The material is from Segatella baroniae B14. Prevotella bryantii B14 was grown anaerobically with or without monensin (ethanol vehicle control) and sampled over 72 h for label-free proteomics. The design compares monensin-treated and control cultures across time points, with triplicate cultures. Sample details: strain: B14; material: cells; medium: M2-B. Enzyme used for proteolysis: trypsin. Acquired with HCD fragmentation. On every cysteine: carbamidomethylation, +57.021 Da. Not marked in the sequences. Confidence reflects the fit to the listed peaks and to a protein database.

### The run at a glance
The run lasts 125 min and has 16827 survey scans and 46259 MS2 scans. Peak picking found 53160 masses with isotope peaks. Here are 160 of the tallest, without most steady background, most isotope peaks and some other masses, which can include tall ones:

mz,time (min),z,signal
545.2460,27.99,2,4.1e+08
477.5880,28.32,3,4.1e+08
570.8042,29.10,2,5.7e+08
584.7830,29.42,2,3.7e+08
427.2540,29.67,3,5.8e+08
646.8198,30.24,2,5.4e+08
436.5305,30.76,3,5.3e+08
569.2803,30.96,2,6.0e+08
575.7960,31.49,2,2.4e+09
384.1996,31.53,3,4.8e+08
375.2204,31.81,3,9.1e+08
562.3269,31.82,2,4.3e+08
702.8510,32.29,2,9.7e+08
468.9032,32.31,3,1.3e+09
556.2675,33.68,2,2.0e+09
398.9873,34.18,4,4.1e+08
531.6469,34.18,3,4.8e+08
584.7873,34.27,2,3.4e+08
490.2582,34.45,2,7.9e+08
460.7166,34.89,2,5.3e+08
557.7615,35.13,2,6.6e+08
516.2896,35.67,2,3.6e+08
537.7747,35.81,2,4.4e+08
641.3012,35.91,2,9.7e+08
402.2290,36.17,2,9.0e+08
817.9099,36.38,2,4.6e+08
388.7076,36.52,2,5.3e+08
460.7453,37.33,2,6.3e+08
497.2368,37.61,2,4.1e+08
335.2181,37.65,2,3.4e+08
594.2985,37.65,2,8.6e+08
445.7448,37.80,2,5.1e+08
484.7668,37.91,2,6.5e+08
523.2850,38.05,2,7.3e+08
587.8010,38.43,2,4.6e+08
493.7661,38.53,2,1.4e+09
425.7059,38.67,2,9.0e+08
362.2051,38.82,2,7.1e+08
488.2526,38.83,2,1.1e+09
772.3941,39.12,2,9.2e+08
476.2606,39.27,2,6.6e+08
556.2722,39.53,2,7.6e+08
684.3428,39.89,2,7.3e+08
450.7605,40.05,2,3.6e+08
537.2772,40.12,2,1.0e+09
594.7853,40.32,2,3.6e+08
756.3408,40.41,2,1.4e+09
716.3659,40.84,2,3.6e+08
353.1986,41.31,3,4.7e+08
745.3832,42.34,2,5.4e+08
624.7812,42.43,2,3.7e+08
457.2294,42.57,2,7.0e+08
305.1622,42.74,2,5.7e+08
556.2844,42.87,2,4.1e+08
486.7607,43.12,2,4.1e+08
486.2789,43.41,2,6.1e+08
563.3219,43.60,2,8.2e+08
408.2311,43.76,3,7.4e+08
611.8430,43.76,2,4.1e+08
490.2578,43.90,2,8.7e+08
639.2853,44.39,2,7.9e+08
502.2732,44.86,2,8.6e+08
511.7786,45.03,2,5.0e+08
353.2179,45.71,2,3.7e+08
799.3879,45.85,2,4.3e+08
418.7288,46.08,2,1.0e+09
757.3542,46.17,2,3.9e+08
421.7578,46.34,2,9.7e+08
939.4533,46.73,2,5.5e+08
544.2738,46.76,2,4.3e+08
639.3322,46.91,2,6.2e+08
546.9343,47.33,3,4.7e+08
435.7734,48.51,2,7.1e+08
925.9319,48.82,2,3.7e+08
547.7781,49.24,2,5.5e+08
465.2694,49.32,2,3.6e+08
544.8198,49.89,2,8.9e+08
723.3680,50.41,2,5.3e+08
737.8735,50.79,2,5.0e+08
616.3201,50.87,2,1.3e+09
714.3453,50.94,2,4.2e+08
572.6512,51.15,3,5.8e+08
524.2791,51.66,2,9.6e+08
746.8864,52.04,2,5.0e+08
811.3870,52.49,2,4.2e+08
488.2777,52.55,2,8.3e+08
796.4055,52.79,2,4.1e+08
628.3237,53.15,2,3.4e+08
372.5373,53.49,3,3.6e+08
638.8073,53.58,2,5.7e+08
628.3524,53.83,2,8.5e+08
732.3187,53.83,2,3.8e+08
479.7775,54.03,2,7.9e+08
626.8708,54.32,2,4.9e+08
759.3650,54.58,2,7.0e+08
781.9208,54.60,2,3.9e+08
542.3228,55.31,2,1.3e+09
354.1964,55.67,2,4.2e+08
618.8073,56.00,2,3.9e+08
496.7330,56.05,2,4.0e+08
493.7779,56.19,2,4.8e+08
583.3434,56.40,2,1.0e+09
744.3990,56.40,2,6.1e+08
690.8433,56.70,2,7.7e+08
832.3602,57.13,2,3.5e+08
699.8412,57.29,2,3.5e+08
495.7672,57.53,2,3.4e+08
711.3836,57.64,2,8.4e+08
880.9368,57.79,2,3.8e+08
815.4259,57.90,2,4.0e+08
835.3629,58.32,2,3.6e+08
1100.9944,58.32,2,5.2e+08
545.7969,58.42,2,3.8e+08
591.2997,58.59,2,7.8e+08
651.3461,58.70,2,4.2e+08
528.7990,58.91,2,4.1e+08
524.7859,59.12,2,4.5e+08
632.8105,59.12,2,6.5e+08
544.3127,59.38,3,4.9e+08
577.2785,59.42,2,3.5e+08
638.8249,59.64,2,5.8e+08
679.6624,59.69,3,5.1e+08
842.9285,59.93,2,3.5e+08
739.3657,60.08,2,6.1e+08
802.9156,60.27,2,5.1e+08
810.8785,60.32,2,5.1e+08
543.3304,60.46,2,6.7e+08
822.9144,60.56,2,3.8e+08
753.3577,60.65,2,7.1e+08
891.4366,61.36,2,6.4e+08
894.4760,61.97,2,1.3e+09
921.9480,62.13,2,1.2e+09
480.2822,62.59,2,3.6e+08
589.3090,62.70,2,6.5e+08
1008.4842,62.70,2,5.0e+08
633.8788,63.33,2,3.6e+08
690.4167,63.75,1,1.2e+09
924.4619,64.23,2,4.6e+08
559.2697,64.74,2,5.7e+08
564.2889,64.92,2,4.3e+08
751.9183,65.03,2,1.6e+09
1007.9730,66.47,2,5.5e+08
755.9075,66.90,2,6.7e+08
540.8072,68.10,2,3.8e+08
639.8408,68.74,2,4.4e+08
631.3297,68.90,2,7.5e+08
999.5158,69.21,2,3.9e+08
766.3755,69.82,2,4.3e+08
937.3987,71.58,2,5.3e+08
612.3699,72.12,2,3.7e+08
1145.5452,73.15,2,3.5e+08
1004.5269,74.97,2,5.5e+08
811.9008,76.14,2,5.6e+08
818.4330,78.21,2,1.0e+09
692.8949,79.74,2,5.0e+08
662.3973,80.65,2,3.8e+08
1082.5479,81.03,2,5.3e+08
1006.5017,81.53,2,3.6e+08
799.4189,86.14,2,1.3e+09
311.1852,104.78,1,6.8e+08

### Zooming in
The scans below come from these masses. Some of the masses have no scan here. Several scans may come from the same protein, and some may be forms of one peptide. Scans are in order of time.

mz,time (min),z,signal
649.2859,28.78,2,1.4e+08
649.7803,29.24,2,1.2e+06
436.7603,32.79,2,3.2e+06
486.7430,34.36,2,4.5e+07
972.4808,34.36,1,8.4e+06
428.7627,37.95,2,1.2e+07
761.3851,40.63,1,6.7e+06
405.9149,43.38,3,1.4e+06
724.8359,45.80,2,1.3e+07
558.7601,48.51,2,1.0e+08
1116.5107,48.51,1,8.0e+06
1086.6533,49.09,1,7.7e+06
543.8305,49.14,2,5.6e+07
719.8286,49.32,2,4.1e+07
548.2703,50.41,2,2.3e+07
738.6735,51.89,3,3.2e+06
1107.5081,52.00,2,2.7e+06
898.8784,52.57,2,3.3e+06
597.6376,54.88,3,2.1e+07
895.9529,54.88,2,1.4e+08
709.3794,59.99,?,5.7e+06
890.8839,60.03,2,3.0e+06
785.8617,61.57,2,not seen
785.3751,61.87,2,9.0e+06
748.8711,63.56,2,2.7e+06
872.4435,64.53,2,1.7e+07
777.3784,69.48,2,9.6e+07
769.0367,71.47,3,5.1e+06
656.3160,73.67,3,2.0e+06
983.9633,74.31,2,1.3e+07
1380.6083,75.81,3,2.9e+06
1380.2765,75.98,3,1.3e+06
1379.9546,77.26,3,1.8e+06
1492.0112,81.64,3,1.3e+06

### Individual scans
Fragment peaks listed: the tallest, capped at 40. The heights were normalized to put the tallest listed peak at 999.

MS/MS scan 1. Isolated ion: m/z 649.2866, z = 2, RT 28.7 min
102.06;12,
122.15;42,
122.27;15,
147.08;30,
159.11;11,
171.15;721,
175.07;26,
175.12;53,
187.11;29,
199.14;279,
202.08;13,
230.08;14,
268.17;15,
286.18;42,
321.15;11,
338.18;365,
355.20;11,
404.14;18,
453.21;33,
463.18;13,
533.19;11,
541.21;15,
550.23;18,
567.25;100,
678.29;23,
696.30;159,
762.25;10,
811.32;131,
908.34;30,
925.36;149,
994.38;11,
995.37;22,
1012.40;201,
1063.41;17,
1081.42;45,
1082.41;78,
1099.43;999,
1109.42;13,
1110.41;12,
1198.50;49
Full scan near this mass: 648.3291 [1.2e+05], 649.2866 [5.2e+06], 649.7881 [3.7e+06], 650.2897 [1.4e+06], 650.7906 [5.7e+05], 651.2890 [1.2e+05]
Peptide candidates:
1. VVSSNDENDYR | 0.99
Fragment matches:
m/z 175.12: y1
m/z 338.18: y2
m/z 453.21: y3
m/z 567.25: y4
m/z 696.30: y5
m/z 811.32: y6
m/z 925.36: y7
m/z 463.18: y7^2
m/z 1012.40: y8
m/z 1099.43: y9
m/z 1198.50: y10
m/z 199.14: b2
m/z 286.18: b3
m/z 321.15: y2-NH3
m/z 678.29: y5-H2O
m/z 908.34: y7-NH3
m/z 994.38: y8-H2O
m/z 995.37: y8-NH3
m/z 1081.42: y9-H2O
m/z 1082.41: y9-NH3
m/z 541.21: y9-H2O^2
m/z 268.17: b3-H2O
m/z 355.20: b4-H2O
m/z 171.15: a2
m/z 147.08: internal SS-CO
m/z 159.11: internal VS-CO
m/z 175.07: internal SS
m/z 187.11: internal VS
m/z 202.08: internal SN
m/z 230.08: internal ND
m/z 404.14: internal SSND
m/z 102.06: E immonium

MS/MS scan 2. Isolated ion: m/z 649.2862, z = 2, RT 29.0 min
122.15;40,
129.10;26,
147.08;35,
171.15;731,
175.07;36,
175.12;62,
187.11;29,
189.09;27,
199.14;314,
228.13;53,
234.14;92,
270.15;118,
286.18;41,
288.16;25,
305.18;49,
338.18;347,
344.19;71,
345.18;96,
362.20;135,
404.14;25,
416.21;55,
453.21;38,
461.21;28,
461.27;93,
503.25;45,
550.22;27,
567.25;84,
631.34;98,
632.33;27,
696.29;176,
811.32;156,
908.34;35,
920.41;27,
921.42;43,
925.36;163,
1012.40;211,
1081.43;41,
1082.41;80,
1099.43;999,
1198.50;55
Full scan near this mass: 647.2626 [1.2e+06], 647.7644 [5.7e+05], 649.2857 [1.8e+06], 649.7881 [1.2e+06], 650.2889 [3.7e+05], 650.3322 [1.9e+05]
Same precursor as scan 1 and at about the same time. Recurring here: that scan's y3, y4, y5, y6, y7, y8, y9 and y10.
Peptide candidates:
1. VVSSNDENDYR | 0.99
Fragment matches:
m/z 175.12: y1
m/z 338.18: y2
m/z 453.21: y3
m/z 567.25: y4
m/z 696.29: y5
m/z 811.32: y6
m/z 925.36: y7
m/z 1012.40: y8
m/z 1099.43: y9
m/z 550.22: y9^2
m/z 1198.50: y10
m/z 199.14: b2
m/z 286.18: b3
m/z 908.34: y7-NH3
m/z 1081.43: y9-H2O
m/z 1082.41: y9-NH3
m/z 171.15: a2
m/z 147.08: internal SS-CO
m/z 175.07: internal SS
m/z 187.11: internal VS
m/z 404.14: internal SSND

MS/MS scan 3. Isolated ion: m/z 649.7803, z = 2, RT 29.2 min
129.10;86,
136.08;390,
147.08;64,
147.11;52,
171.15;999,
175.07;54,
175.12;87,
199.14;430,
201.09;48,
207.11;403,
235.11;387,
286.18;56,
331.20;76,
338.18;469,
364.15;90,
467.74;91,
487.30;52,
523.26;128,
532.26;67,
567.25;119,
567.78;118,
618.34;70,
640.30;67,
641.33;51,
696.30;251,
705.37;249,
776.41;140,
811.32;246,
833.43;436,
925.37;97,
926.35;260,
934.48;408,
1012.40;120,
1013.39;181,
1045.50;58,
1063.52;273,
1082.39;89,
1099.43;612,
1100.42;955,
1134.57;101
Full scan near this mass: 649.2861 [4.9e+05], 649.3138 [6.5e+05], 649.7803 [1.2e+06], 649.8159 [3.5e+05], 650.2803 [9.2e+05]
Relative to scan 1, the neutral mass is about 0.99 Da heavier. Shared peaks include scan 1's b2, b3, y1, y2, y4, y5 and y6. Shifted by that mass: that scan's y7 to 926.35, y8 to 1013.39, y9 to 1100.42.
Peptide candidates:
1. VVSSN(+0.98)DENDYR | 0.98
Fragment matches:
m/z 175.12: y1
m/z 338.18: y2
m/z 567.25: y4
m/z 696.30: y5
m/z 811.32: y6
m/z 926.35: y7
m/z 1013.39: y8
m/z 1100.42: y9
m/z 199.14: b2
m/z 286.18: b3
m/z 171.15: a2
m/z 147.08: internal SS-CO
m/z 175.07: internal SS
m/z 136.08: Y immonium

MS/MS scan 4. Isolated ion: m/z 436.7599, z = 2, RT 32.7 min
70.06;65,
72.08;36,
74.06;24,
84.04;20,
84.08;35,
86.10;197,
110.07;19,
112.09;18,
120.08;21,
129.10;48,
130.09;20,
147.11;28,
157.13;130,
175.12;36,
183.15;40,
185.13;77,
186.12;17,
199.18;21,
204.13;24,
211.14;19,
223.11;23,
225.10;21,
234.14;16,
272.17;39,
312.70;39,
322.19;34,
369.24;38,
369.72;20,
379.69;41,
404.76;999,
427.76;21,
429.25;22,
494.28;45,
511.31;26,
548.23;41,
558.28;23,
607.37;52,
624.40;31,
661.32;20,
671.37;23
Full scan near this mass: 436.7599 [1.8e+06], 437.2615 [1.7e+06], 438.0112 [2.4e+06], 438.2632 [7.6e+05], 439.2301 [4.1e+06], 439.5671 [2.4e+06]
Peptide candidates:
1. ALLM(+15.99)RPR | 0.95
Fragment matches:
m/z 175.12: y1
m/z 272.17: y2
m/z 185.13: b2
m/z 511.31: y4-CH4SO
m/z 558.28: y4-NH3
m/z 624.40: y5-CH4SO
m/z 671.37: y5-NH3
m/z 157.13: a2
m/z 404.76: prec-CH4SO^2
m/z 427.76: prec-H2O^2
m/z 70.06: P immonium
m/z 86.10: L/I immonium
m/z 112.09: R-NH3 immonium

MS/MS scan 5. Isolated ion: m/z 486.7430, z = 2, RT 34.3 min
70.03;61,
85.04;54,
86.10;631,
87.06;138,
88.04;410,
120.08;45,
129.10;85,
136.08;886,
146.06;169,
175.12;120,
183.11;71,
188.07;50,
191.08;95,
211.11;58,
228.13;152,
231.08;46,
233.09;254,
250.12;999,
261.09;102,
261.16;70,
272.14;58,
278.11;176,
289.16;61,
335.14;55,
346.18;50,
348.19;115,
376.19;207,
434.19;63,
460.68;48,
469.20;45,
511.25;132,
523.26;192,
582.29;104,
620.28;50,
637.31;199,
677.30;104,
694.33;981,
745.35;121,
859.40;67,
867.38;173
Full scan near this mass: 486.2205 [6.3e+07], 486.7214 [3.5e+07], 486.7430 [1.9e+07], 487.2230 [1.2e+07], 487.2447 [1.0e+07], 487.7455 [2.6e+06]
Peptide candidates:
1. INYAYSNK | 0.99
Fragment matches:
m/z 261.16: y2
m/z 348.19: y3
m/z 511.25: y4
m/z 582.29: y5
m/z 745.35: y6
m/z 859.40: y7
m/z 228.13: b2
m/z 129.10: y1-H2O
m/z 211.11: b2-NH3
m/z 250.12: internal NY-CO
m/z 278.11: internal NY
m/z 86.10: L/I immonium
m/z 87.06: N immonium
m/z 136.08: Y immonium

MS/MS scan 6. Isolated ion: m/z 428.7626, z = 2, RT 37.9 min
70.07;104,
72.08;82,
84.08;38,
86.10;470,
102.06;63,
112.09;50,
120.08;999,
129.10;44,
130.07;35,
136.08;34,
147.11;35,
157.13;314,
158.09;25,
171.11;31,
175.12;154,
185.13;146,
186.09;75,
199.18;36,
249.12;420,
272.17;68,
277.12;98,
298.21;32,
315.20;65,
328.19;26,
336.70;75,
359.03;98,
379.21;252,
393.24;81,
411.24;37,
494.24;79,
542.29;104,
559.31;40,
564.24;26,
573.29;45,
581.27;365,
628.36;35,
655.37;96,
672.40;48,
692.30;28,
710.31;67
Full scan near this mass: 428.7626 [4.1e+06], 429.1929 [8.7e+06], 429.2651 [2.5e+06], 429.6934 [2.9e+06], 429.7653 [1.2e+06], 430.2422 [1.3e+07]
Compared with scan 4, the neutral mass is about 15.99 Da lighter. Recurring here: scan 4's b2, y1 and y2.
Peptide candidates:
1. ALLMRPR | 0.99
Fragment matches:
m/z 175.12: y1
m/z 272.17: y2
m/z 559.31: y4
m/z 672.40: y5
m/z 336.70: y5^2
m/z 393.24: y6^2
m/z 185.13: b2
m/z 298.21: b3
m/z 158.09: y1-NH3
m/z 542.29: y4-NH3
m/z 655.37: y5-NH3
m/z 328.19: y5-NH3^2
m/z 411.24: b4-H2O
m/z 157.13: a2
m/z 70.07: P immonium
m/z 86.10: L/I immonium
m/z 112.09: R-NH3 immonium
Probable co-eluting peptide: FESDGFR, 2+, precursor 429.19. Ions: b2 277.12, y3 379.21, y4 494.24, y5 581.27, y6 710.31

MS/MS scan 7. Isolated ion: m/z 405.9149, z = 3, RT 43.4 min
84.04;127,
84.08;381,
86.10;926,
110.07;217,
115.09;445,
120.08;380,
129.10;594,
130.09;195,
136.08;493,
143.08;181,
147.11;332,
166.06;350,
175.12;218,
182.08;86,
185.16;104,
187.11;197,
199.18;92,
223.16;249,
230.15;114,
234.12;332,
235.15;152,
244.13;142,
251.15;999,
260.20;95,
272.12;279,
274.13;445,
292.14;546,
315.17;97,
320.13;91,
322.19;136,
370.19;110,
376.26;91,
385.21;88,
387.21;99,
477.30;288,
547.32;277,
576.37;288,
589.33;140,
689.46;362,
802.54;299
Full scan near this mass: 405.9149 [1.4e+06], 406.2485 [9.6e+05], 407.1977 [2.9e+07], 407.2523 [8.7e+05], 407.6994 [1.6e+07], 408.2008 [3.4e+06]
Peptide candidates:
1. AAN(+0.98)GVILVTTKK | 0.95
Fragment matches:
m/z 147.11: y1
m/z 376.26: y3
m/z 477.30: y4
m/z 576.37: y5
m/z 689.46: y6
m/z 802.54: y7
m/z 143.08: b2
m/z 129.10: y1-H2O
m/z 130.09: y1-NH3
m/z 230.15: y4-H2O^2
m/z 115.09: a2
m/z 272.12: internal N(+0.98)GV
m/z 385.21: internal N(+0.98)GVI
m/z 84.08: K-NH3 immonium
m/z 86.10: L/I immonium

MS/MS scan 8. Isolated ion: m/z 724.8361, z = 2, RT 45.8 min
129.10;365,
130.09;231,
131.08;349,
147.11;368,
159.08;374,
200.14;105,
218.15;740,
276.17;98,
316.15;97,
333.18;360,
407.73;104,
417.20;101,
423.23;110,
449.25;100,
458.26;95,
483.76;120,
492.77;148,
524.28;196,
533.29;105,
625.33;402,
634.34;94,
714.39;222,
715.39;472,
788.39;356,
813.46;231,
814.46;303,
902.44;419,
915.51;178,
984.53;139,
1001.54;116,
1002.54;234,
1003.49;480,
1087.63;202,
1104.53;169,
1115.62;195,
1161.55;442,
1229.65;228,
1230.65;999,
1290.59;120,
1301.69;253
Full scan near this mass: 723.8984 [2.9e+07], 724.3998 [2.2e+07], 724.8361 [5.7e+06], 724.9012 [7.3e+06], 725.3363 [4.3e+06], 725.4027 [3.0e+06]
Peptide candidates:
1. SAEGTTNYTTFTR | 0.99
Fragment matches:
m/z 276.17: y2
m/z 423.23: y3
m/z 524.28: y4
m/z 625.33: y5
m/z 788.39: y6
m/z 902.44: y7
m/z 1003.49: y8
m/z 1104.53: y9
m/z 1161.55: y10
m/z 1290.59: y11
m/z 159.08: b2
m/z 131.08: a2

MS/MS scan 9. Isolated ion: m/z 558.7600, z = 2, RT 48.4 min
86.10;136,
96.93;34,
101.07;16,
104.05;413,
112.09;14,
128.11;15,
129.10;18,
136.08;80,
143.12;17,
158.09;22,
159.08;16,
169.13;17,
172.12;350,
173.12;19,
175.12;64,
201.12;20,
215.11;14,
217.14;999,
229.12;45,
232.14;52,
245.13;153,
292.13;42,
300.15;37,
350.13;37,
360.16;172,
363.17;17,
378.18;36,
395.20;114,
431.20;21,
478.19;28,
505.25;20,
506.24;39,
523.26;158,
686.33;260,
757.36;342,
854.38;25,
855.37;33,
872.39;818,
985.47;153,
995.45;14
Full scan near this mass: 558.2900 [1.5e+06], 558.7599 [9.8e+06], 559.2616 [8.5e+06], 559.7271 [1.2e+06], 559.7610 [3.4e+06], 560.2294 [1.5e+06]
Peptide candidates:
1. MLDAYQYGR | 0.99
Fragment matches:
m/z 175.12: y1
m/z 232.14: y2
m/z 395.20: y3
m/z 523.26: y4
m/z 686.33: y5
m/z 757.36: y6
m/z 872.39: y7
m/z 985.47: y8
m/z 245.13: b2
m/z 360.16: b3
m/z 431.20: b4
m/z 158.09: y1-NH3
m/z 215.11: y2-NH3
m/z 378.18: y3-NH3
m/z 505.25: y4-H2O
m/z 506.24: y4-NH3
m/z 854.38: y7-H2O
m/z 855.37: y7-NH3
m/z 217.14: a2
m/z 201.12: internal LD-CO
m/z 229.12: internal LD
m/z 292.13: internal YQ
m/z 300.15: internal LDA
m/z 350.13: internal DAY
m/z 363.17: internal AYQ
m/z 478.19: internal DAYQ
m/z 86.10: L/I immonium
m/z 101.07: Q immonium
m/z 104.05: M immonium
m/z 112.09: R-NH3 immonium
m/z 136.08: Y immonium

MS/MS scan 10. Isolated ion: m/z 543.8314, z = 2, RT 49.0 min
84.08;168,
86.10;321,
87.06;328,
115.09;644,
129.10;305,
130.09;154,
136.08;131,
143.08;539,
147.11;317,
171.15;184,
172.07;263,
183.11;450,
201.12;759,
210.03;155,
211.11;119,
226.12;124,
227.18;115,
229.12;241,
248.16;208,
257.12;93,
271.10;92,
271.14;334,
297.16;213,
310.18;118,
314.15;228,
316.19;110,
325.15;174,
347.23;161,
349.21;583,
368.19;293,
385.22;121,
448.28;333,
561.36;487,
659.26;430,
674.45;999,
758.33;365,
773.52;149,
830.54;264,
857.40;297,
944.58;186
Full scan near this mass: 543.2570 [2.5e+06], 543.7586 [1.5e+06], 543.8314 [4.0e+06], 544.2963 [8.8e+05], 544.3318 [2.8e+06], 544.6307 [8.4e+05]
Peptide candidates:
1. AANGVILVTTK | 0.98
Fragment matches:
m/z 147.11: y1
m/z 248.16: y2
m/z 349.21: y3
m/z 448.28: y4
m/z 561.36: y5
m/z 674.45: y6
m/z 773.52: y7
m/z 830.54: y8
m/z 944.58: y9
m/z 143.08: b2
m/z 257.12: b3
m/z 314.15: b4
m/z 129.10: y1-H2O
m/z 130.09: y1-NH3
m/z 115.09: a2
m/z 172.07: internal NG
m/z 183.11: internal VT-H2O
m/z 201.12: internal VT
m/z 227.18: internal IL
m/z 271.14: internal NGV
m/z 84.08: K-NH3 immonium
m/z 86.10: L/I immonium
m/z 87.06: N immonium

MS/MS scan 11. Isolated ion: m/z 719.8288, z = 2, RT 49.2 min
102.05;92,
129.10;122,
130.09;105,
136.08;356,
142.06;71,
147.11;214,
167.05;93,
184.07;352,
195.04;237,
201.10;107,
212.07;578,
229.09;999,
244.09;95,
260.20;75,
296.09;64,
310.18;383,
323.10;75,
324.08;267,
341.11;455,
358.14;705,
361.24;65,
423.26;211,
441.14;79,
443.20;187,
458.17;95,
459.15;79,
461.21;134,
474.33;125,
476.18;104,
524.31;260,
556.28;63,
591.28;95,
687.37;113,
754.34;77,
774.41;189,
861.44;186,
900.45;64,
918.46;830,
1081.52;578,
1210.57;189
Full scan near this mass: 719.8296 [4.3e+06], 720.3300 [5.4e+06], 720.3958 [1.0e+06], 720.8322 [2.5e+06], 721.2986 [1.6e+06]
Peptide candidates:
1. NNEYGSSYTLYK | 0.99
Fragment matches:
m/z 147.11: y1
m/z 310.18: y2
m/z 423.26: y3
m/z 524.31: y4
m/z 687.37: y5
m/z 774.41: y6
m/z 861.44: y7
m/z 918.46: y8
m/z 1081.52: y9
m/z 1210.57: y10
m/z 229.09: b2
m/z 358.14: b3
m/z 129.10: y1-H2O
m/z 130.09: y1-NH3
m/z 900.45: y8-H2O
m/z 212.07: b2-NH3
m/z 341.11: b3-NH3
m/z 201.10: a2
m/z 244.09: internal NE
m/z 102.05: E immonium
m/z 136.08: Y immonium

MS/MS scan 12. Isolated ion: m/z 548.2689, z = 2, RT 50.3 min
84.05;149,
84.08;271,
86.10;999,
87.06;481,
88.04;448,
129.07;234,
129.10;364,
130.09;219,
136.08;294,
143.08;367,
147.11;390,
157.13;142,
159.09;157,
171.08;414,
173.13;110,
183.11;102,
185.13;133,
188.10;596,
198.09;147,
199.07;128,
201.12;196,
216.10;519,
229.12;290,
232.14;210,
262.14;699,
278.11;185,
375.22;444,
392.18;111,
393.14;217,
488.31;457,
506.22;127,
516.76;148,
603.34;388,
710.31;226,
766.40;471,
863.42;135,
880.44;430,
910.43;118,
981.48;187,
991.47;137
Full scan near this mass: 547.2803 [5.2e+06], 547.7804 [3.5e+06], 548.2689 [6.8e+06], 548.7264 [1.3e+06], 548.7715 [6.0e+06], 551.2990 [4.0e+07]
Peptide candidates:
1. NTNYDLLDK | 0.99
Fragment matches:
m/z 147.11: y1
m/z 262.14: y2
m/z 375.22: y3
m/z 488.31: y4
m/z 603.34: y5
m/z 766.40: y6
m/z 880.44: y7
m/z 216.10: b2
m/z 129.10: y1-H2O
m/z 130.09: y1-NH3
m/z 863.42: y7-NH3
m/z 198.09: b2-H2O
m/z 199.07: b2-NH3
m/z 87.06: a1
m/z 188.10: a2
m/z 201.12: internal DL-CO
m/z 229.12: internal DL
m/z 278.11: internal NY
m/z 392.18: internal YDL
m/z 393.14: internal NYD
m/z 506.22: internal NYDL
m/z 84.08: K-NH3 immonium
m/z 86.10: L/I immonium
m/z 88.04: D immonium
m/z 136.08: Y immonium

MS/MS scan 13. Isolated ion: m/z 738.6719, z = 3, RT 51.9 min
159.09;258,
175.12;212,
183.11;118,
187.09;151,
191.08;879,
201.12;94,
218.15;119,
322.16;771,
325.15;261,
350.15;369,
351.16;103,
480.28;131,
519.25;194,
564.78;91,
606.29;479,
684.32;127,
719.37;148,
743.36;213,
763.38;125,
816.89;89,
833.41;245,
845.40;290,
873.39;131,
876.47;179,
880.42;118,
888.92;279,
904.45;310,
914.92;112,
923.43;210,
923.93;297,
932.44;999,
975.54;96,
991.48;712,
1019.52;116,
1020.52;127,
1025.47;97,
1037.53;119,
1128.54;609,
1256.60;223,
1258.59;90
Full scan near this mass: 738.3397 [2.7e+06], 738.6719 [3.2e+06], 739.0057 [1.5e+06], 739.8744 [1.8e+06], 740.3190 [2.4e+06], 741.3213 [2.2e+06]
Peptide candidates:
1. YWSSGFTQQHSANISGATDR with an M+1 precursor | 0.99
Fragment matches:
m/z 175.12: y1
m/z 519.25: y5
m/z 606.29: y6
m/z 719.37: y7
m/z 833.41: y8
m/z 904.45: y9
m/z 991.48: y10
m/z 1128.54: y11
m/z 564.78: y11^2
m/z 1256.60: y12
m/z 743.36: y14^2
m/z 816.89: y15^2
m/z 845.40: y16^2
m/z 888.92: y17^2
m/z 932.44: y18^2
m/z 1025.47: y19^2
m/z 350.15: b2
m/z 684.32: y13-NH3^2
m/z 923.43: y18-H2O^2
m/z 923.93: y18-NH3^2
m/z 322.16: a2
m/z 183.11: internal IS-H2O
m/z 201.12: internal IS
m/z 159.09: W immonium

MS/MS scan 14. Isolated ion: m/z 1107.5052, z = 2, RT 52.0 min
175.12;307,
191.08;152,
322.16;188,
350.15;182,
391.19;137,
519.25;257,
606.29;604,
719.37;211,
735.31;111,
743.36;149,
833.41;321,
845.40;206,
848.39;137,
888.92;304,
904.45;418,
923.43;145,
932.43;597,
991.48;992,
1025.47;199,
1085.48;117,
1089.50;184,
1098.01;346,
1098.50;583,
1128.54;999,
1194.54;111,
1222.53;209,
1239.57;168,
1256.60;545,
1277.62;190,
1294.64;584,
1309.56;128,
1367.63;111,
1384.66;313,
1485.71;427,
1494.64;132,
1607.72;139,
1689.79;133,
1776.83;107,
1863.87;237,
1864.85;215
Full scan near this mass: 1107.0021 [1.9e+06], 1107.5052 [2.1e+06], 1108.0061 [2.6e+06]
Peptide candidates:
1. YWSSGFTQQHSANISGATDR with an M+1 precursor | 0.99
Fragment matches:
m/z 175.12: y1
m/z 391.19: y3
m/z 519.25: y5
m/z 606.29: y6
m/z 719.37: y7
m/z 833.41: y8
m/z 904.45: y9
m/z 991.48: y10
m/z 1128.54: y11
m/z 1256.60: y12
m/z 1384.66: y13
m/z 1485.71: y14
m/z 743.36: y14^2
m/z 1689.79: y16
m/z 845.40: y16^2
m/z 1776.83: y17
m/z 888.92: y17^2
m/z 1863.87: y18
m/z 932.43: y18^2
m/z 1025.47: y19^2
m/z 350.15: b2
m/z 1085.48: b9
m/z 1222.53: b10
m/z 1309.56: b11
m/z 1494.64: b13
m/z 1607.72: b14
m/z 1239.57: y12-NH3
m/z 1367.63: y13-NH3
m/z 923.43: y18-H2O^2
m/z 322.16: a2
m/z 1194.54: a10
m/z 1098.01: prec-H2O^2
m/z 1098.50: prec-NH3^2

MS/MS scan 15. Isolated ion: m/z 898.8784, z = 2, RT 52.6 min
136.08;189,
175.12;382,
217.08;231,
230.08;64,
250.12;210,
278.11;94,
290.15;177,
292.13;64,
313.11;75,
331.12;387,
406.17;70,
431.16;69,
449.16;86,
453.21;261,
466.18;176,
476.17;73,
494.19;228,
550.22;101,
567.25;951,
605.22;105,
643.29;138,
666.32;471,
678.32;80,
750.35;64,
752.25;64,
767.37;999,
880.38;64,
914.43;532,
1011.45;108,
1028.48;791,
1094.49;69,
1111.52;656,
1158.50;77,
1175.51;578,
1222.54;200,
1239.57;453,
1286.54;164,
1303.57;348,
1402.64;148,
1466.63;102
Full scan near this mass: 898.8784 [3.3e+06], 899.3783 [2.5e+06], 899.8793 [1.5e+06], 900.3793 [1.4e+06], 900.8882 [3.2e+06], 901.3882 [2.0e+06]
Peptide candidates:
1. TDNYQM(+15.99)NFTVNYDR | 0.99
Fragment matches:
m/z 175.12: y1
m/z 290.15: y2
m/z 453.21: y3
m/z 567.25: y4
m/z 666.32: y5
m/z 767.37: y6
m/z 914.43: y7
m/z 1028.48: y8
m/z 1175.51: y9
m/z 1303.57: y10
m/z 1466.63: y11
m/z 217.08: b2
m/z 331.12: b3
m/z 494.19: b4
m/z 550.22: y4-NH3
m/z 750.35: y6-NH3
m/z 1011.45: y8-NH3
m/z 1111.52: y9-CH4SO
m/z 1239.57: y10-CH4SO
m/z 1286.54: y10-NH3
m/z 643.29: y10-H2O^2
m/z 1402.64: y11-CH4SO
m/z 313.11: b3-H2O
m/z 476.17: b4-H2O
m/z 605.22: b5-NH3
m/z 752.25: b6-NH3
m/z 230.08: internal DN
m/z 250.12: internal NY-CO
m/z 278.11: internal NY
m/z 292.13: internal YQ
m/z 406.17: internal NYQ
m/z 136.08: Y immonium

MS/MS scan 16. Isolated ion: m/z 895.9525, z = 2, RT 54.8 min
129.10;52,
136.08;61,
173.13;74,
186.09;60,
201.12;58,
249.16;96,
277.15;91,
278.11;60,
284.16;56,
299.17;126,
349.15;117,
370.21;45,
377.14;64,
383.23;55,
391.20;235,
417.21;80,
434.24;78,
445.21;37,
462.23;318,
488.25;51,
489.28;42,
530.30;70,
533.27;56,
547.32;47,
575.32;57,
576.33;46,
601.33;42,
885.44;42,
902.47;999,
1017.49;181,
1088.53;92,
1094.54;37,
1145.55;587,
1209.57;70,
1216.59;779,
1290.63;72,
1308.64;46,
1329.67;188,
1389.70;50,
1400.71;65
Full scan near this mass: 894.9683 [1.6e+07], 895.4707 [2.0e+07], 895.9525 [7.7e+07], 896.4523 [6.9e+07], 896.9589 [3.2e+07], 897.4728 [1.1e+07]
Peptide candidates:
1. LYNAIAGADPTNTSLNR | 0.99
Fragment matches:
m/z 489.28: y4
m/z 902.47: y8
m/z 1017.49: y9
m/z 1088.53: y10
m/z 1145.55: y11
m/z 1216.59: y12
m/z 1329.67: y13
m/z 1400.71: y14
m/z 277.15: b2
m/z 391.20: b3
m/z 462.23: b4
m/z 575.32: b5
m/z 885.44: y8-NH3
m/z 445.21: b4-NH3
m/z 249.16: a2
m/z 434.24: a4
m/z 547.32: a5
m/z 173.13: internal SL-CO
m/z 186.09: internal NA
m/z 201.12: internal SL
m/z 278.11: internal YN
m/z 299.17: internal NAI
m/z 349.15: internal YNA
m/z 370.21: internal NAIA
m/z 136.08: Y immonium

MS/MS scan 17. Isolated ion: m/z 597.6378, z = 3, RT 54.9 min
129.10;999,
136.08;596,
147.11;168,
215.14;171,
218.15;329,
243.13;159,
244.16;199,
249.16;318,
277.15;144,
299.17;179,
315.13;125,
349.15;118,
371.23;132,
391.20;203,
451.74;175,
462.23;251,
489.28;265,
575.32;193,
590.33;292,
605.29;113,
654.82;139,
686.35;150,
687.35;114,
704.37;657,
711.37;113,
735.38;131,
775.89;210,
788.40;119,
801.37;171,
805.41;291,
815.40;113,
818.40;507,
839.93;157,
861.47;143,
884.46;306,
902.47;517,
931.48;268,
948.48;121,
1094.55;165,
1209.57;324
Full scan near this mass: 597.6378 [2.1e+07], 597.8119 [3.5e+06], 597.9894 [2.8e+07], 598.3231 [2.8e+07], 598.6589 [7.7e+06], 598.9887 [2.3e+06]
The same neutral mass as scan 16, at another charge and at about the same time. Shared peaks include scan 16's b2, b3, b4, b5, y4 and y8.
Peptide candidates:
1. LYNAIAGADPTNTSLNR | 0.99
Fragment matches:
m/z 489.28: y4
m/z 590.33: y5
m/z 704.37: y6
m/z 805.41: y7
m/z 902.47: y8
m/z 451.74: y8^2
m/z 277.15: b2
m/z 391.20: b3
m/z 462.23: b4
m/z 575.32: b5
m/z 687.35: y6-NH3
m/z 884.46: y8-H2O
m/z 686.35: b7-NH3
m/z 249.16: a2
m/z 299.17: internal NAI
m/z 315.13: internal AGAD
m/z 349.15: internal YNA
m/z 136.08: Y immonium
Probable co-eluting peptide: IKELVDYLNENKDAK, 3+, precursor 597.99. Ions: y1 147.11, y2 218.15, b3 371.23, y7 818.40, b7 861.47, y8 931.48, y9 1094.55, y10 1209.57

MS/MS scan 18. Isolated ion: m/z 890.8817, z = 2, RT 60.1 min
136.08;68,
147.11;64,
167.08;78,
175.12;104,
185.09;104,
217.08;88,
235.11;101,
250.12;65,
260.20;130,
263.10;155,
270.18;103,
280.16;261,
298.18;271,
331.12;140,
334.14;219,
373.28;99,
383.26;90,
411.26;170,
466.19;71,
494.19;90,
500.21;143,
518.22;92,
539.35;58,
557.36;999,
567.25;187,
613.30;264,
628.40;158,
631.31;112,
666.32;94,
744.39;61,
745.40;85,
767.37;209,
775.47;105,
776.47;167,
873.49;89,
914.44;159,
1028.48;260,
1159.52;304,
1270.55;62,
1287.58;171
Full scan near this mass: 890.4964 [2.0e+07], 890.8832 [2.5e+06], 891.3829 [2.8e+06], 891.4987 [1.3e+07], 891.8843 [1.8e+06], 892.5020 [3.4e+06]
Compared with scan 15, this peptide measures about 15.99 Da lighter. The peaks in common include scan 15's b3, b4, y1, y4, y5, y6, y7 and y8. Moved by the same mass: scan 15's y9 to 1159.52, y10 to 1287.58.
Peptide candidates:
1. TDNYQMNFTVNYDR | 0.99
Fragment matches:
m/z 175.12: y1
m/z 567.25: y4
m/z 666.32: y5
m/z 767.37: y6
m/z 914.44: y7
m/z 1028.48: y8
m/z 1159.52: y9
m/z 1287.58: y10
m/z 217.08: b2
m/z 331.12: b3
m/z 494.19: b4
m/z 1270.55: y10-NH3
m/z 466.19: a4
m/z 136.08: Y immonium

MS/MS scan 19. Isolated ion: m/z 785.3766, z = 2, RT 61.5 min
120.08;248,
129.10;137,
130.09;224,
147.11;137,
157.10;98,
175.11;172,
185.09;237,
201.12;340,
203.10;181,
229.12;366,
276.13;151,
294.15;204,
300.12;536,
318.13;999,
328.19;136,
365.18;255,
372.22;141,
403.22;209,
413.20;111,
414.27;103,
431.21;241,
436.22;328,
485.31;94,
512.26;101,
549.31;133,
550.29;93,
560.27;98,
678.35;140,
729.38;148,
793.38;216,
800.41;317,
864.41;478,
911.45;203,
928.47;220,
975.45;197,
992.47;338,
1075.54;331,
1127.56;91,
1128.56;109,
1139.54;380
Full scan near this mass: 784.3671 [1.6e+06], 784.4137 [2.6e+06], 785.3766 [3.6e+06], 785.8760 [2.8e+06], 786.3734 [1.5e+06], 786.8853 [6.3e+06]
Peptide candidates:
1. TTDLFQADELAAM(+15.99)K | 0.99
Fragment matches:
m/z 147.11: y1
m/z 294.15: y2
m/z 365.18: y3
m/z 436.22: y4
m/z 549.31: y5
m/z 678.35: y6
m/z 793.38: y7
m/z 864.41: y8
m/z 992.47: y9
m/z 1139.54: y10
m/z 203.10: b2
m/z 318.13: b3
m/z 431.21: b4
m/z 129.10: y1-H2O
m/z 130.09: y1-NH3
m/z 372.22: y4-CH4SO
m/z 485.31: y5-CH4SO
m/z 729.38: y7-CH4SO
m/z 800.41: y8-CH4SO
m/z 928.47: y9-CH4SO
m/z 975.45: y9-NH3
m/z 1075.54: y10-CH4SO
m/z 185.09: b2-H2O
m/z 300.12: b3-H2O
m/z 413.20: b4-H2O
m/z 560.27: b5-H2O
m/z 175.11: a2
m/z 403.22: a4
m/z 201.12: internal DL-CO
m/z 229.12: internal DL
m/z 276.13: internal FQ
m/z 120.08: F immonium

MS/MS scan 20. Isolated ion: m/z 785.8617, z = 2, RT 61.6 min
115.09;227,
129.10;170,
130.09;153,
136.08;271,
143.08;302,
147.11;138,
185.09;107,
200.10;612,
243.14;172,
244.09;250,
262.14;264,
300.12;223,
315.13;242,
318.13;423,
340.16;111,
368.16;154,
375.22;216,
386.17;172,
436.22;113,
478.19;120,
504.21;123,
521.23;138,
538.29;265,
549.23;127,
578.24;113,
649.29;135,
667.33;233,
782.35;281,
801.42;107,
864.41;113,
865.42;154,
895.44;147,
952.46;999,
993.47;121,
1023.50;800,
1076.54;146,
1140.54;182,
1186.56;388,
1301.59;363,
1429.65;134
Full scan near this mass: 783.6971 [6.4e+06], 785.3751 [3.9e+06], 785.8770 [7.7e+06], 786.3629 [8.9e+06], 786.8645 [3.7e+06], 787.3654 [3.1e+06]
Against scan 19, the neutral mass is about 0.97 Da heavier. Recurring here: that scan's b3, y1, y4 and y8.
Peptide candidates:
1. TTDLFQ(+0.98)ADELAAM(+15.99)K | 0.85
Fragment matches:
m/z 147.11: y1
m/z 436.22: y4
m/z 864.41: y8
m/z 318.13: b3
m/z 129.10: y1-H2O
m/z 130.09: y1-NH3
m/z 185.09: b2-H2O
m/z 300.12: b3-H2O

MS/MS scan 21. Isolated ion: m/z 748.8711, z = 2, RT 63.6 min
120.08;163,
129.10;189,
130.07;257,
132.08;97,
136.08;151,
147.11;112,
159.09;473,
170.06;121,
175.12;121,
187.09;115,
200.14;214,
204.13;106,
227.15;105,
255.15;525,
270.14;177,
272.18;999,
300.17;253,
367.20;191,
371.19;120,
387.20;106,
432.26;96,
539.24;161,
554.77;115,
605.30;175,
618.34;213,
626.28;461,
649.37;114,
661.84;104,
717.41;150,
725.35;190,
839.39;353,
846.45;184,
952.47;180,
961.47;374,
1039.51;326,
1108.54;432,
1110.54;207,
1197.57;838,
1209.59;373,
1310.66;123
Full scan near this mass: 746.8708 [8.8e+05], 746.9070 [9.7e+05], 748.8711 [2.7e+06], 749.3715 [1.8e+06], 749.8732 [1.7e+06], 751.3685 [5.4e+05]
Peptide candidates:
1. WLSASLNVSGDYGK | 0.99
Fragment matches:
m/z 147.11: y1
m/z 204.13: y2
m/z 367.20: y3
m/z 539.24: y5
m/z 626.28: y6
m/z 725.35: y7
m/z 839.39: y8
m/z 952.47: y9
m/z 1039.51: y10
m/z 1110.54: y11
m/z 1197.57: y12
m/z 1310.66: y13
m/z 300.17: b2
m/z 387.20: b3
m/z 129.10: y1-H2O
m/z 272.18: a2
m/z 136.08: Y immonium
m/z 159.09: W immonium
Probable co-eluting peptide: SSLTFDEVWKER, 2+, precursor 748.87. Ions: y1 175.12, y3 432.26, y4 618.34, y5 717.41, y6 846.45, y7 961.47, y8 1108.54, y9 1209.59

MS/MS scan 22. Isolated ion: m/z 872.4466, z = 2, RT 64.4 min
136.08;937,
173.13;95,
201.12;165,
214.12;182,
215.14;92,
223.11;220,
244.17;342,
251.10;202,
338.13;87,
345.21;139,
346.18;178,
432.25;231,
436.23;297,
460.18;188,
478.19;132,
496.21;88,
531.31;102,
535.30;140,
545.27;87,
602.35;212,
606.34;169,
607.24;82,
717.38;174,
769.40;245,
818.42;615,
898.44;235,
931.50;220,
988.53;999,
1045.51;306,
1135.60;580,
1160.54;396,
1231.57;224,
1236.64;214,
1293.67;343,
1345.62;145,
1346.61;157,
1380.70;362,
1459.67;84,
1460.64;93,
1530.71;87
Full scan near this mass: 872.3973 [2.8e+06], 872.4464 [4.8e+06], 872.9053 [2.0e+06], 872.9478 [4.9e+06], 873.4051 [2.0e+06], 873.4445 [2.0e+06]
Peptide candidates:
1. ISYSGTFGITDAVSTPK | 0.99
Fragment matches:
m/z 244.17: y2
m/z 345.21: y3
m/z 432.25: y4
m/z 531.31: y5
m/z 602.35: y6
m/z 717.38: y7
m/z 818.42: y8
m/z 931.50: y9
m/z 988.53: y10
m/z 1135.60: y11
m/z 1236.64: y12
m/z 1293.67: y13
m/z 1380.70: y14
m/z 201.12: b2
m/z 346.18: b3-H2O
m/z 173.13: a2
m/z 215.14: internal IT
m/z 223.11: internal SY-CO
m/z 251.10: internal SY
m/z 338.13: internal SYS
m/z 136.08: Y immonium
Probable co-eluting peptide: VNANNADFEYAVGGFR, 2+, precursor 872.40. Ions: b2 214.12, y4 436.23, y5 535.30, y6 606.34, y7 769.40, y8 898.44, y9 1045.51, y10 1160.54, y11 1231.57, y13 1459.67

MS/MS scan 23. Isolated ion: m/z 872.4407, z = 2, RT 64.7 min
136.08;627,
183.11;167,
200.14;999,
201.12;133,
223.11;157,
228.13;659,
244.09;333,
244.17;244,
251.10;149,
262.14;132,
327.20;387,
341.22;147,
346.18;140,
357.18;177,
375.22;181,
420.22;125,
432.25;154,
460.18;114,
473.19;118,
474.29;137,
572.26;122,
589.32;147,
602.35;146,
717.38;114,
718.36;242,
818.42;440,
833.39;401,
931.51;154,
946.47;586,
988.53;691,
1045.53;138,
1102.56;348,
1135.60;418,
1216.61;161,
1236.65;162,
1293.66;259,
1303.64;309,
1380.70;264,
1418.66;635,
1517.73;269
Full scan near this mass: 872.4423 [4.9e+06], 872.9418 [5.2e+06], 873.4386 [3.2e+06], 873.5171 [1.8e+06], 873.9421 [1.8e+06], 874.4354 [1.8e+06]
The same precursor as scan 22 and at about the same time. Shared peaks include scan 22's y7, y8, y9, y10, y11, y12, y13 and y14.
Peptide candidates:
1. ISYSGTFGITDAVSTPK | 0.99
Fragment matches:
m/z 244.17: y2
m/z 432.25: y4
m/z 602.35: y6
m/z 717.38: y7
m/z 818.42: y8
m/z 931.51: y9
m/z 988.53: y10
m/z 1135.60: y11
m/z 1236.65: y12
m/z 1293.66: y13
m/z 1380.70: y14
m/z 201.12: b2
m/z 327.20: y3-H2O
m/z 183.11: b2-H2O
m/z 346.18: b3-H2O
m/z 136.08: Y immonium

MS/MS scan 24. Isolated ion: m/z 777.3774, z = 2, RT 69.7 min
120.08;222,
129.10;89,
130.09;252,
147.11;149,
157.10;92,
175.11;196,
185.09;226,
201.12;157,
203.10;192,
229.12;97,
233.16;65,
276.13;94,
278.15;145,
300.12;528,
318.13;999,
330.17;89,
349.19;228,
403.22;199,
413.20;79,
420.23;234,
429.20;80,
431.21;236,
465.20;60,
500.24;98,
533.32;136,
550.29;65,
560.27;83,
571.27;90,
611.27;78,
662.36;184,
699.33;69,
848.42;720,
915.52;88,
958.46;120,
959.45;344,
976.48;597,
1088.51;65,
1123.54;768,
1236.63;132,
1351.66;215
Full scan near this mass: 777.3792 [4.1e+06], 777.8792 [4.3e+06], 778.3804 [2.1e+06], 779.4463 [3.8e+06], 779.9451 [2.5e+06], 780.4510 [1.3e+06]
Compared with scan 19, the neutral mass is about 16.00 Da lighter. The peaks in common include scan 19's b2, b3, b4 and y1. Shifted by that mass: that scan's y2 to 278.15, y3 to 349.19, y4 to 420.23, y6 to 662.36, y8 to 848.42.
Peptide candidates:
1. TTDLFQADELAAMK | 0.99
Fragment matches:
m/z 147.11: y1
m/z 278.15: y2
m/z 349.19: y3
m/z 420.23: y4
m/z 662.36: y6
m/z 848.42: y8
m/z 976.48: y9
m/z 1123.54: y10
m/z 1236.63: y11
m/z 1351.66: y12
m/z 203.10: b2
m/z 318.13: b3
m/z 431.21: b4
m/z 129.10: y1-H2O
m/z 130.09: y1-NH3
m/z 958.46: y9-H2O
m/z 959.45: y9-NH3
m/z 185.09: b2-H2O
m/z 300.12: b3-H2O
m/z 413.20: b4-H2O
m/z 560.27: b5-H2O
m/z 175.11: a2
m/z 403.22: a4
m/z 201.12: internal DL-CO
m/z 229.12: internal DL
m/z 276.13: internal FQ
m/z 330.17: internal TDL
m/z 429.20: internal ADEL
m/z 120.08: F immonium

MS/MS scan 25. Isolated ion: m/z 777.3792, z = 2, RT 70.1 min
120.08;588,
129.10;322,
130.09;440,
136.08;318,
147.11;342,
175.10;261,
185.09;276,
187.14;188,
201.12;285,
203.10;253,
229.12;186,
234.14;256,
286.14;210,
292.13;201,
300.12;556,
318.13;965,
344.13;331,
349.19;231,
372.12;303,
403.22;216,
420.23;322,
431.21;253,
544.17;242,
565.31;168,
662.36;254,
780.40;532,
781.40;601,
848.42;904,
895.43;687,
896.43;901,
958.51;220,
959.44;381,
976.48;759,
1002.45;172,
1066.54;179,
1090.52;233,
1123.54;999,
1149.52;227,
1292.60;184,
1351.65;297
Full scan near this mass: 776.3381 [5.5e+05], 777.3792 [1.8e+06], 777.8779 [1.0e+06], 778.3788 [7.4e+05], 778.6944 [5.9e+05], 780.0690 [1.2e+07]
The same precursor as scan 24 and at about the same time. Shared peaks include scan 24's y1, y3, y4, y6, y8, y9, y10 and y12.
Peptide candidates:
1. TTDLFQADELAAMK | 0.99
Fragment matches:
m/z 147.11: y1
m/z 349.19: y3
m/z 420.23: y4
m/z 662.36: y6
m/z 848.42: y8
m/z 976.48: y9
m/z 1123.54: y10
m/z 1351.65: y12
m/z 203.10: b2
m/z 318.13: b3
m/z 431.21: b4
m/z 129.10: y1-H2O
m/z 130.09: y1-NH3
m/z 959.44: y9-NH3
m/z 185.09: b2-H2O
m/z 300.12: b3-H2O
m/z 403.22: a4
m/z 201.12: internal DL-CO
m/z 229.12: internal DL
m/z 120.08: F immonium

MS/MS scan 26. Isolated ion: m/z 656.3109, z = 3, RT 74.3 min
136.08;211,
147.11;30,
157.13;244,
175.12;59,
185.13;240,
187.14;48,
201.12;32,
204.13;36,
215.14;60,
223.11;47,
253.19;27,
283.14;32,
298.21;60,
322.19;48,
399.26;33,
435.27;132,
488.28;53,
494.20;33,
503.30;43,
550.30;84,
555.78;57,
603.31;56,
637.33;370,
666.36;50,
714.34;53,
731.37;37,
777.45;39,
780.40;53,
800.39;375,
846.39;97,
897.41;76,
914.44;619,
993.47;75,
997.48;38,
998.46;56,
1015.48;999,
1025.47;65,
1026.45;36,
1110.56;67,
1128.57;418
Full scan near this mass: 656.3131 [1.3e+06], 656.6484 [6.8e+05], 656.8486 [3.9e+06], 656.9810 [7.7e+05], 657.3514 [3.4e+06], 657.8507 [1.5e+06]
Peptide candidates:
1. VSYFGGISYFDQDGNLGK | 0.90
Fragment matches:
m/z 147.11: y1
m/z 204.13: y2
m/z 488.28: y5
m/z 603.31: y6
m/z 731.37: y7
m/z 846.39: y8
m/z 993.47: y9
m/z 714.34: y7-NH3
m/z 136.08: Y immonium
Probable co-eluting peptide: ALLTNYSDIFR, 2+, precursor 656.85. Ions: y1 175.12, b2 185.13, b3 298.21, y2 322.19, b4 399.26, y3 435.27, y4 550.30, y5 637.33, y6 800.39, y7 914.44, y8 1015.48, y9 1128.57

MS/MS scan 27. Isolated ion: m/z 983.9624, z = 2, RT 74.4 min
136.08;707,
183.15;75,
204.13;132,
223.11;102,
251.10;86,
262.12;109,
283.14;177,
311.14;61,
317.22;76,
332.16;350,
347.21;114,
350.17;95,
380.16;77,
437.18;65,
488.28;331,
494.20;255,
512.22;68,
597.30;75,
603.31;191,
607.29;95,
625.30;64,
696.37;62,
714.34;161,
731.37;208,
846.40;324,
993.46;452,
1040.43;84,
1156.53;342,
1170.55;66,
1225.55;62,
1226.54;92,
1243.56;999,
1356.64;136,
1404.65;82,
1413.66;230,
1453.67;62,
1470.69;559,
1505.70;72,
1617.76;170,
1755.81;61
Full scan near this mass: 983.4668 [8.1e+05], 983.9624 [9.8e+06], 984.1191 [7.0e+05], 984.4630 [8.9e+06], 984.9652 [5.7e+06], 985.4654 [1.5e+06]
The same neutral mass as scan 26, in a different charge state and at about the same time. Recurring here: that scan's y2, y5, y6, y7, y8 and y9.
Peptide candidates:
1. VSYFGGISYFDQDGNLGK | 0.99
Fragment matches:
m/z 204.13: y2
m/z 317.22: y3
m/z 488.28: y5
m/z 603.31: y6
m/z 731.37: y7
m/z 846.40: y8
m/z 993.46: y9
m/z 1156.53: y10
m/z 1243.56: y11
m/z 1356.64: y12
m/z 1413.66: y13
m/z 1470.69: y14
m/z 1617.76: y15
m/z 350.17: b3
m/z 714.34: y7-NH3
m/z 1225.55: y11-H2O
m/z 1226.54: y11-NH3
m/z 1453.67: y14-NH3
m/z 332.16: b3-H2O
m/z 223.11: internal SY-CO
m/z 251.10: internal SY
m/z 262.12: internal FGG
m/z 283.14: internal YF-CO
m/z 311.14: internal YF
m/z 136.08: Y immonium

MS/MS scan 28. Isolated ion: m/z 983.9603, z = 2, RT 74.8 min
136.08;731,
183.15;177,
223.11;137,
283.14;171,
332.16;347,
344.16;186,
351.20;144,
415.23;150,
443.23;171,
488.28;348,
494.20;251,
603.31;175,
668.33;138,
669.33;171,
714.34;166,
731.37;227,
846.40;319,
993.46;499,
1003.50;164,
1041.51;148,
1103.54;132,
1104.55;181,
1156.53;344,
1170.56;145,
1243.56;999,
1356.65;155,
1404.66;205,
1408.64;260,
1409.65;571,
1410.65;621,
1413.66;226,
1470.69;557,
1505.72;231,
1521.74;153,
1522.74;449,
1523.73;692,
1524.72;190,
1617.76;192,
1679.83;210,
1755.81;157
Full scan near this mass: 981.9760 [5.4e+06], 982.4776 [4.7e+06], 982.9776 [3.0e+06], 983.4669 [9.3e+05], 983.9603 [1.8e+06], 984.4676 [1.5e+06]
The same precursor as scan 27 and at about the same time. The peaks in common include scan 27's y8, y9, y10, y11, y12, y13, y14 and y15.
Peptide candidates:
1. VSYFGGISYFDQDGNLGK | 0.99
Fragment matches:
m/z 488.28: y5
m/z 603.31: y6
m/z 731.37: y7
m/z 846.40: y8
m/z 993.46: y9
m/z 1156.53: y10
m/z 1243.56: y11
m/z 1356.65: y12
m/z 1413.66: y13
m/z 1470.69: y14
m/z 1617.76: y15
m/z 714.34: y7-NH3
m/z 332.16: b3-H2O
m/z 136.08: Y immonium

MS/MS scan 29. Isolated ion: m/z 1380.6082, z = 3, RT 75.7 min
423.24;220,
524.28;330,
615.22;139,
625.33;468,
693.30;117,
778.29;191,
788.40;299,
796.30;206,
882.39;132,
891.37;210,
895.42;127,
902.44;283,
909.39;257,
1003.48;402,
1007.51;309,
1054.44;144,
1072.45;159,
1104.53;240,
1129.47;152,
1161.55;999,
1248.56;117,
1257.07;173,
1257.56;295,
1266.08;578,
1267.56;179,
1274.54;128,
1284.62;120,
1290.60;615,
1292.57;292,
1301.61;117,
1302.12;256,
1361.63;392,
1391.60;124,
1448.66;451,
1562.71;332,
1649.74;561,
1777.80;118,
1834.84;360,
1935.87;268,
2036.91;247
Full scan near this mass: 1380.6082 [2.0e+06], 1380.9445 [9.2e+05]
Peptide candidates:
1. SEAESEYLYGYVSEPYSFTTGQSNSAEGTTNYTTFTR with an M+2 precursor | 0.99
Fragment matches:
m/z 423.24: y3
m/z 524.28: y4
m/z 625.33: y5
m/z 788.40: y6
m/z 902.44: y7
m/z 1003.48: y8
m/z 1104.53: y9
m/z 1161.55: y10
m/z 1290.60: y11
m/z 1361.63: y12
m/z 1448.66: y13
m/z 1562.71: y14
m/z 1649.74: y15
m/z 1777.80: y16
m/z 1834.84: y17
m/z 1935.87: y18
m/z 2036.91: y19
m/z 1266.08: y23^2
m/z 796.30: b7
m/z 909.39: b8
m/z 1072.45: b9
m/z 1129.47: b10
m/z 1391.60: b12
m/z 1257.07: y23-H2O^2
m/z 1257.56: y23-NH3^2
m/z 615.22: b6-H2O
m/z 778.29: b7-H2O
m/z 891.37: b8-H2O
m/z 1054.44: b9-H2O

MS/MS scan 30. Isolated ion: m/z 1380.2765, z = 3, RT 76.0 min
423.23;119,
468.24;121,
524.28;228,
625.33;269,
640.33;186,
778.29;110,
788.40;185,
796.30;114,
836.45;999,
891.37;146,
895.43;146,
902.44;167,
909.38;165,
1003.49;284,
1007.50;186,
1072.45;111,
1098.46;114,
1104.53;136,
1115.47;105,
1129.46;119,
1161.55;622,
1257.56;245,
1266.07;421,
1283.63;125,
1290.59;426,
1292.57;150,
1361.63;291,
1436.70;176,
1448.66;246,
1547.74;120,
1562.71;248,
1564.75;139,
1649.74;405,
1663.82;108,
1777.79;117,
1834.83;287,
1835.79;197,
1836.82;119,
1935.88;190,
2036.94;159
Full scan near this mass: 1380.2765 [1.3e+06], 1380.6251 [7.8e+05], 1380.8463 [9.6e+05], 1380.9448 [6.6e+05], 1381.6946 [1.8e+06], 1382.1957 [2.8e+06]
Peptide candidates:
1. SEAESEYLYGYVSEPYSFTTGQSNSAEGTTNYTTFTR with an M+1 precursor | 0.99
Fragment matches:
m/z 423.23: y3
m/z 524.28: y4
m/z 625.33: y5
m/z 788.40: y6
m/z 902.44: y7
m/z 1003.49: y8
m/z 1104.53: y9
m/z 1161.55: y10
m/z 1290.59: y11
m/z 1361.63: y12
m/z 1448.66: y13
m/z 1562.71: y14
m/z 1649.74: y15
m/z 1777.79: y16
m/z 1834.83: y17
m/z 1935.88: y18
m/z 2036.94: y19
m/z 1266.07: y23^2
m/z 796.30: b7
m/z 909.38: b8
m/z 1072.45: b9
m/z 1129.46: b10
m/z 1257.56: y23-NH3^2
m/z 778.29: b7-H2O
m/z 891.37: b8-H2O

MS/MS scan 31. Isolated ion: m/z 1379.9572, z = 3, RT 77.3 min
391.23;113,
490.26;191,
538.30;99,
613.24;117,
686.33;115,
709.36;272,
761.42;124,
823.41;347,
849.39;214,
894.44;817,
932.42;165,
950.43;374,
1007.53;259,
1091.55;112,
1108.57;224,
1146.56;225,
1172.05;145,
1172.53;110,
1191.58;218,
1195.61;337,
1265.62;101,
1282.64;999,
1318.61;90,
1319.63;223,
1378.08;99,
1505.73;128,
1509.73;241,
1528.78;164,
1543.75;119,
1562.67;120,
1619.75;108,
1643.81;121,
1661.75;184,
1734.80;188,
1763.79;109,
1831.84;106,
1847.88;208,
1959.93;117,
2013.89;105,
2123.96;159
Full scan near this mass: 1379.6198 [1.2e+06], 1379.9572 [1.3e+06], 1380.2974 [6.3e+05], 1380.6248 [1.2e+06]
Peptide candidates:
1. FGSGSHLYTPVGDEDVTSYYDDSN(+0.98)FVSSTIANGNYLSR with an M+2 precursor | 0.65
2. FGSGSHLYTPVGDEDVTSYYDDSNFVSSTIANGNYLSR with an M+3 precursor | 0.25
Deamidation and a 13C precursor both add about 1 Da.
Fragment matches (top candidate):
m/z 538.30: y4
m/z 709.36: y6
m/z 823.41: y7
m/z 894.44: y8
m/z 1007.53: y9
m/z 1108.57: y10
m/z 1195.61: y11
m/z 1282.64: y12
m/z 1528.78: y14
m/z 1643.81: y15
m/z 2123.96: y19
m/z 686.33: b7
m/z 849.39: b8
m/z 950.43: b9
m/z 1146.56: b11
m/z 1318.61: b13
m/z 1562.67: b15
m/z 1661.75: b16
m/z 1378.08: b25^2
m/z 1091.55: y10-NH3
m/z 1265.62: y12-NH3
m/z 932.42: b9-H2O
m/z 613.24: internal PVGDED

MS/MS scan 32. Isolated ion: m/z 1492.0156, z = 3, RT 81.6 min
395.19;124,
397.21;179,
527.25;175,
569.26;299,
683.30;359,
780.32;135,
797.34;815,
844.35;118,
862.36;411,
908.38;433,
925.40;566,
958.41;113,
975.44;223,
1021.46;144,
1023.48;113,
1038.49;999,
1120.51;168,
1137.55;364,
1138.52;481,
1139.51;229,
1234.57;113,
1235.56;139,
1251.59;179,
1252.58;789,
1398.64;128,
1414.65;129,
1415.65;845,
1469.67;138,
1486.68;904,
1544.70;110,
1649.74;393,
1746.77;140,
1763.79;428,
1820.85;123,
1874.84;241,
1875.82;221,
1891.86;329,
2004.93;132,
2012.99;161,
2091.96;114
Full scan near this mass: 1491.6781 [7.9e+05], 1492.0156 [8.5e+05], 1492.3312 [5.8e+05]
Peptide candidates:
1. YIPESVNGYDIYSYGVSNSSANSIQNYAYDVLQNNGDYSK with an M+2 precursor | 0.80
2. YIPESVNGYDIYSYGVSNSSAN(+0.98)SIQNYAYDVLQNNGDYSK with an M+1 precursor | 0.10
3. YIPESVNGYDIYSYGVSN(+0.98)SSANSIQNYAYDVLQNNGDYSK with an M+1 precursor | 0.10
Deamidation and a 13C precursor both add about 1 Da.
Fragment matches (top candidate):
m/z 397.21: y3
m/z 569.26: y5
m/z 683.30: y6
m/z 797.34: y7
m/z 925.40: y8
m/z 1038.49: y9
m/z 1137.55: y10
m/z 1252.58: y11
m/z 1415.65: y12
m/z 1486.68: y13
m/z 1649.74: y14
m/z 1763.79: y15
m/z 1891.86: y16
m/z 2004.93: y17
m/z 2091.96: y18
m/z 1023.48: b9
m/z 1251.59: b11
m/z 1414.65: b12
m/z 1820.85: b16
m/z 780.32: y7-NH3
m/z 908.38: y8-NH3
m/z 1021.46: y9-NH3
m/z 1235.56: y11-NH3
m/z 1469.67: y13-NH3
m/z 1746.77: y15-NH3
m/z 1120.51: b10-H2O
m/z 1234.57: b11-NH3
m/z 527.25: internal IYSY

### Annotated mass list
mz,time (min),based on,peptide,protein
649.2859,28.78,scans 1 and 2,VVSSNDENDYR,"TonB-dependent receptor, plug (D8DW13)"
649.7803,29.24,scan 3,VVSSN(+0.98)DENDYR,"TonB-dependent receptor, plug (D8DW13)"
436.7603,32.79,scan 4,ALLM(+15.99)RPR,"TonB-dependent receptor, plug (D8DW13)"
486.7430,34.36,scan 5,INYAYSNK,"TonB-dependent receptor, plug (D8DW13)"
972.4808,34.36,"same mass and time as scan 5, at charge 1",INYAYSNK,"TonB-dependent receptor, plug (D8DW13)"
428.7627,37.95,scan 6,ALLMRPR,"TonB-dependent receptor, plug (D8DW13)"
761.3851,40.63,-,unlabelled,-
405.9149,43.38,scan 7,AAN(+0.98)GVILVTTKK,"TonB-dependent receptor, plug (D8DW13)"
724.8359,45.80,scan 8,SAEGTTNYTTFTR,"TonB-dependent receptor, plug (D8DW13)"
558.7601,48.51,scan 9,MLDAYQYGR,"TonB-dependent receptor, plug (D8DW13)"
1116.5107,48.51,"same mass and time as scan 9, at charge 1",MLDAYQYGR,"TonB-dependent receptor, plug (D8DW13)"
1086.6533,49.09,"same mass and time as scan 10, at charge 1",AANGVILVTTK,"TonB-dependent receptor, plug (D8DW13)"
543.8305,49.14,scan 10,AANGVILVTTK,"TonB-dependent receptor, plug (D8DW13)"
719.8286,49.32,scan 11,NNEYGSSYTLYK,"TonB-dependent receptor, plug (D8DW13)"
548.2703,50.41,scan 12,NTNYDLLDK,"TonB-dependent receptor, plug (D8DW13)"
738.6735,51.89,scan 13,YWSSGFTQQHSANISGATDR with an M+1 precursor,"TonB-dependent receptor, plug (D8DW13)"
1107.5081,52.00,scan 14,YWSSGFTQQHSANISGATDR with an M+1 precursor,"TonB-dependent receptor, plug (D8DW13)"
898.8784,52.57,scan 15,TDNYQM(+15.99)NFTVNYDR,"TonB-dependent receptor, plug (D8DW13)"
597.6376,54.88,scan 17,LYNAIAGADPTNTSLNR,"TonB-dependent receptor, plug (D8DW13)"
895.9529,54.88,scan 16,LYNAIAGADPTNTSLNR,"TonB-dependent receptor, plug (D8DW13)"
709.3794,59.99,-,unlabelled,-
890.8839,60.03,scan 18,TDNYQMNFTVNYDR,"TonB-dependent receptor, plug (D8DW13)"
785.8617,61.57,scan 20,TTDLFQ(+0.98)ADELAAM(+15.99)K,"TonB-dependent receptor, plug (D8DW13)"
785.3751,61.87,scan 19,TTDLFQADELAAM(+15.99)K,"TonB-dependent receptor, plug (D8DW13)"
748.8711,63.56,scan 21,WLSASLNVSGDYGK,"TonB-dependent receptor, plug (D8DW13)"
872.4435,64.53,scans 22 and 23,ISYSGTFGITDAVSTPK,"TonB-dependent receptor, plug (D8DW13)"
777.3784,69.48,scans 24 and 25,TTDLFQADELAAMK,"TonB-dependent receptor, plug (D8DW13)"
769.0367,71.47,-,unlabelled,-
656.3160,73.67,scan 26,VSYFGGISYFDQDGNLGK,"TonB-dependent receptor, plug (D8DW13)"
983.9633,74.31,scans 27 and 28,VSYFGGISYFDQDGNLGK,"TonB-dependent receptor, plug (D8DW13)"
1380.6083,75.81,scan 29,SEAESEYLYGYVSEPYSFTTGQSNSAEGTTNYTTFTR with an M+2 precursor,"TonB-dependent receptor, plug (D8DW13)"
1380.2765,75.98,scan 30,SEAESEYLYGYVSEPYSFTTGQSNSAEGTTNYTTFTR with an M+1 precursor,"TonB-dependent receptor, plug (D8DW13)"
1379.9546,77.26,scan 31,FGSGSHLYTPVGDEDVTSYYDDSN(+0.98)FVSSTIANGNYLSR with an M+2 precursor (uncertain),"TonB-dependent receptor, plug (D8DW13)"
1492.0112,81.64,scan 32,YIPESVNGYDIYSYGVSNSSANSIQNYAYDVLQNNGDYSK with an M+2 precursor (uncertain),"TonB-dependent receptor, plug (D8DW13)"

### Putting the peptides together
- Scans 1, 2, 3, 4, 5, 6, 7, 8, 9, 10, 11, 12, 13, 14, 15, 16, 17, 18, 19, 20, 21, 22, 23, 24, 25, 26, 27, 28, 29, 30, 31 and 32: 19 peptides of TonB-dependent receptor, plug (PBR_1734, D8DW13, Segatella baroniae). These scans cover residues 148-159, 167-270, 289-302, 310-367, 407-418, 423-460, 465-478, 494-530 and 542-549 of its 1019 residues.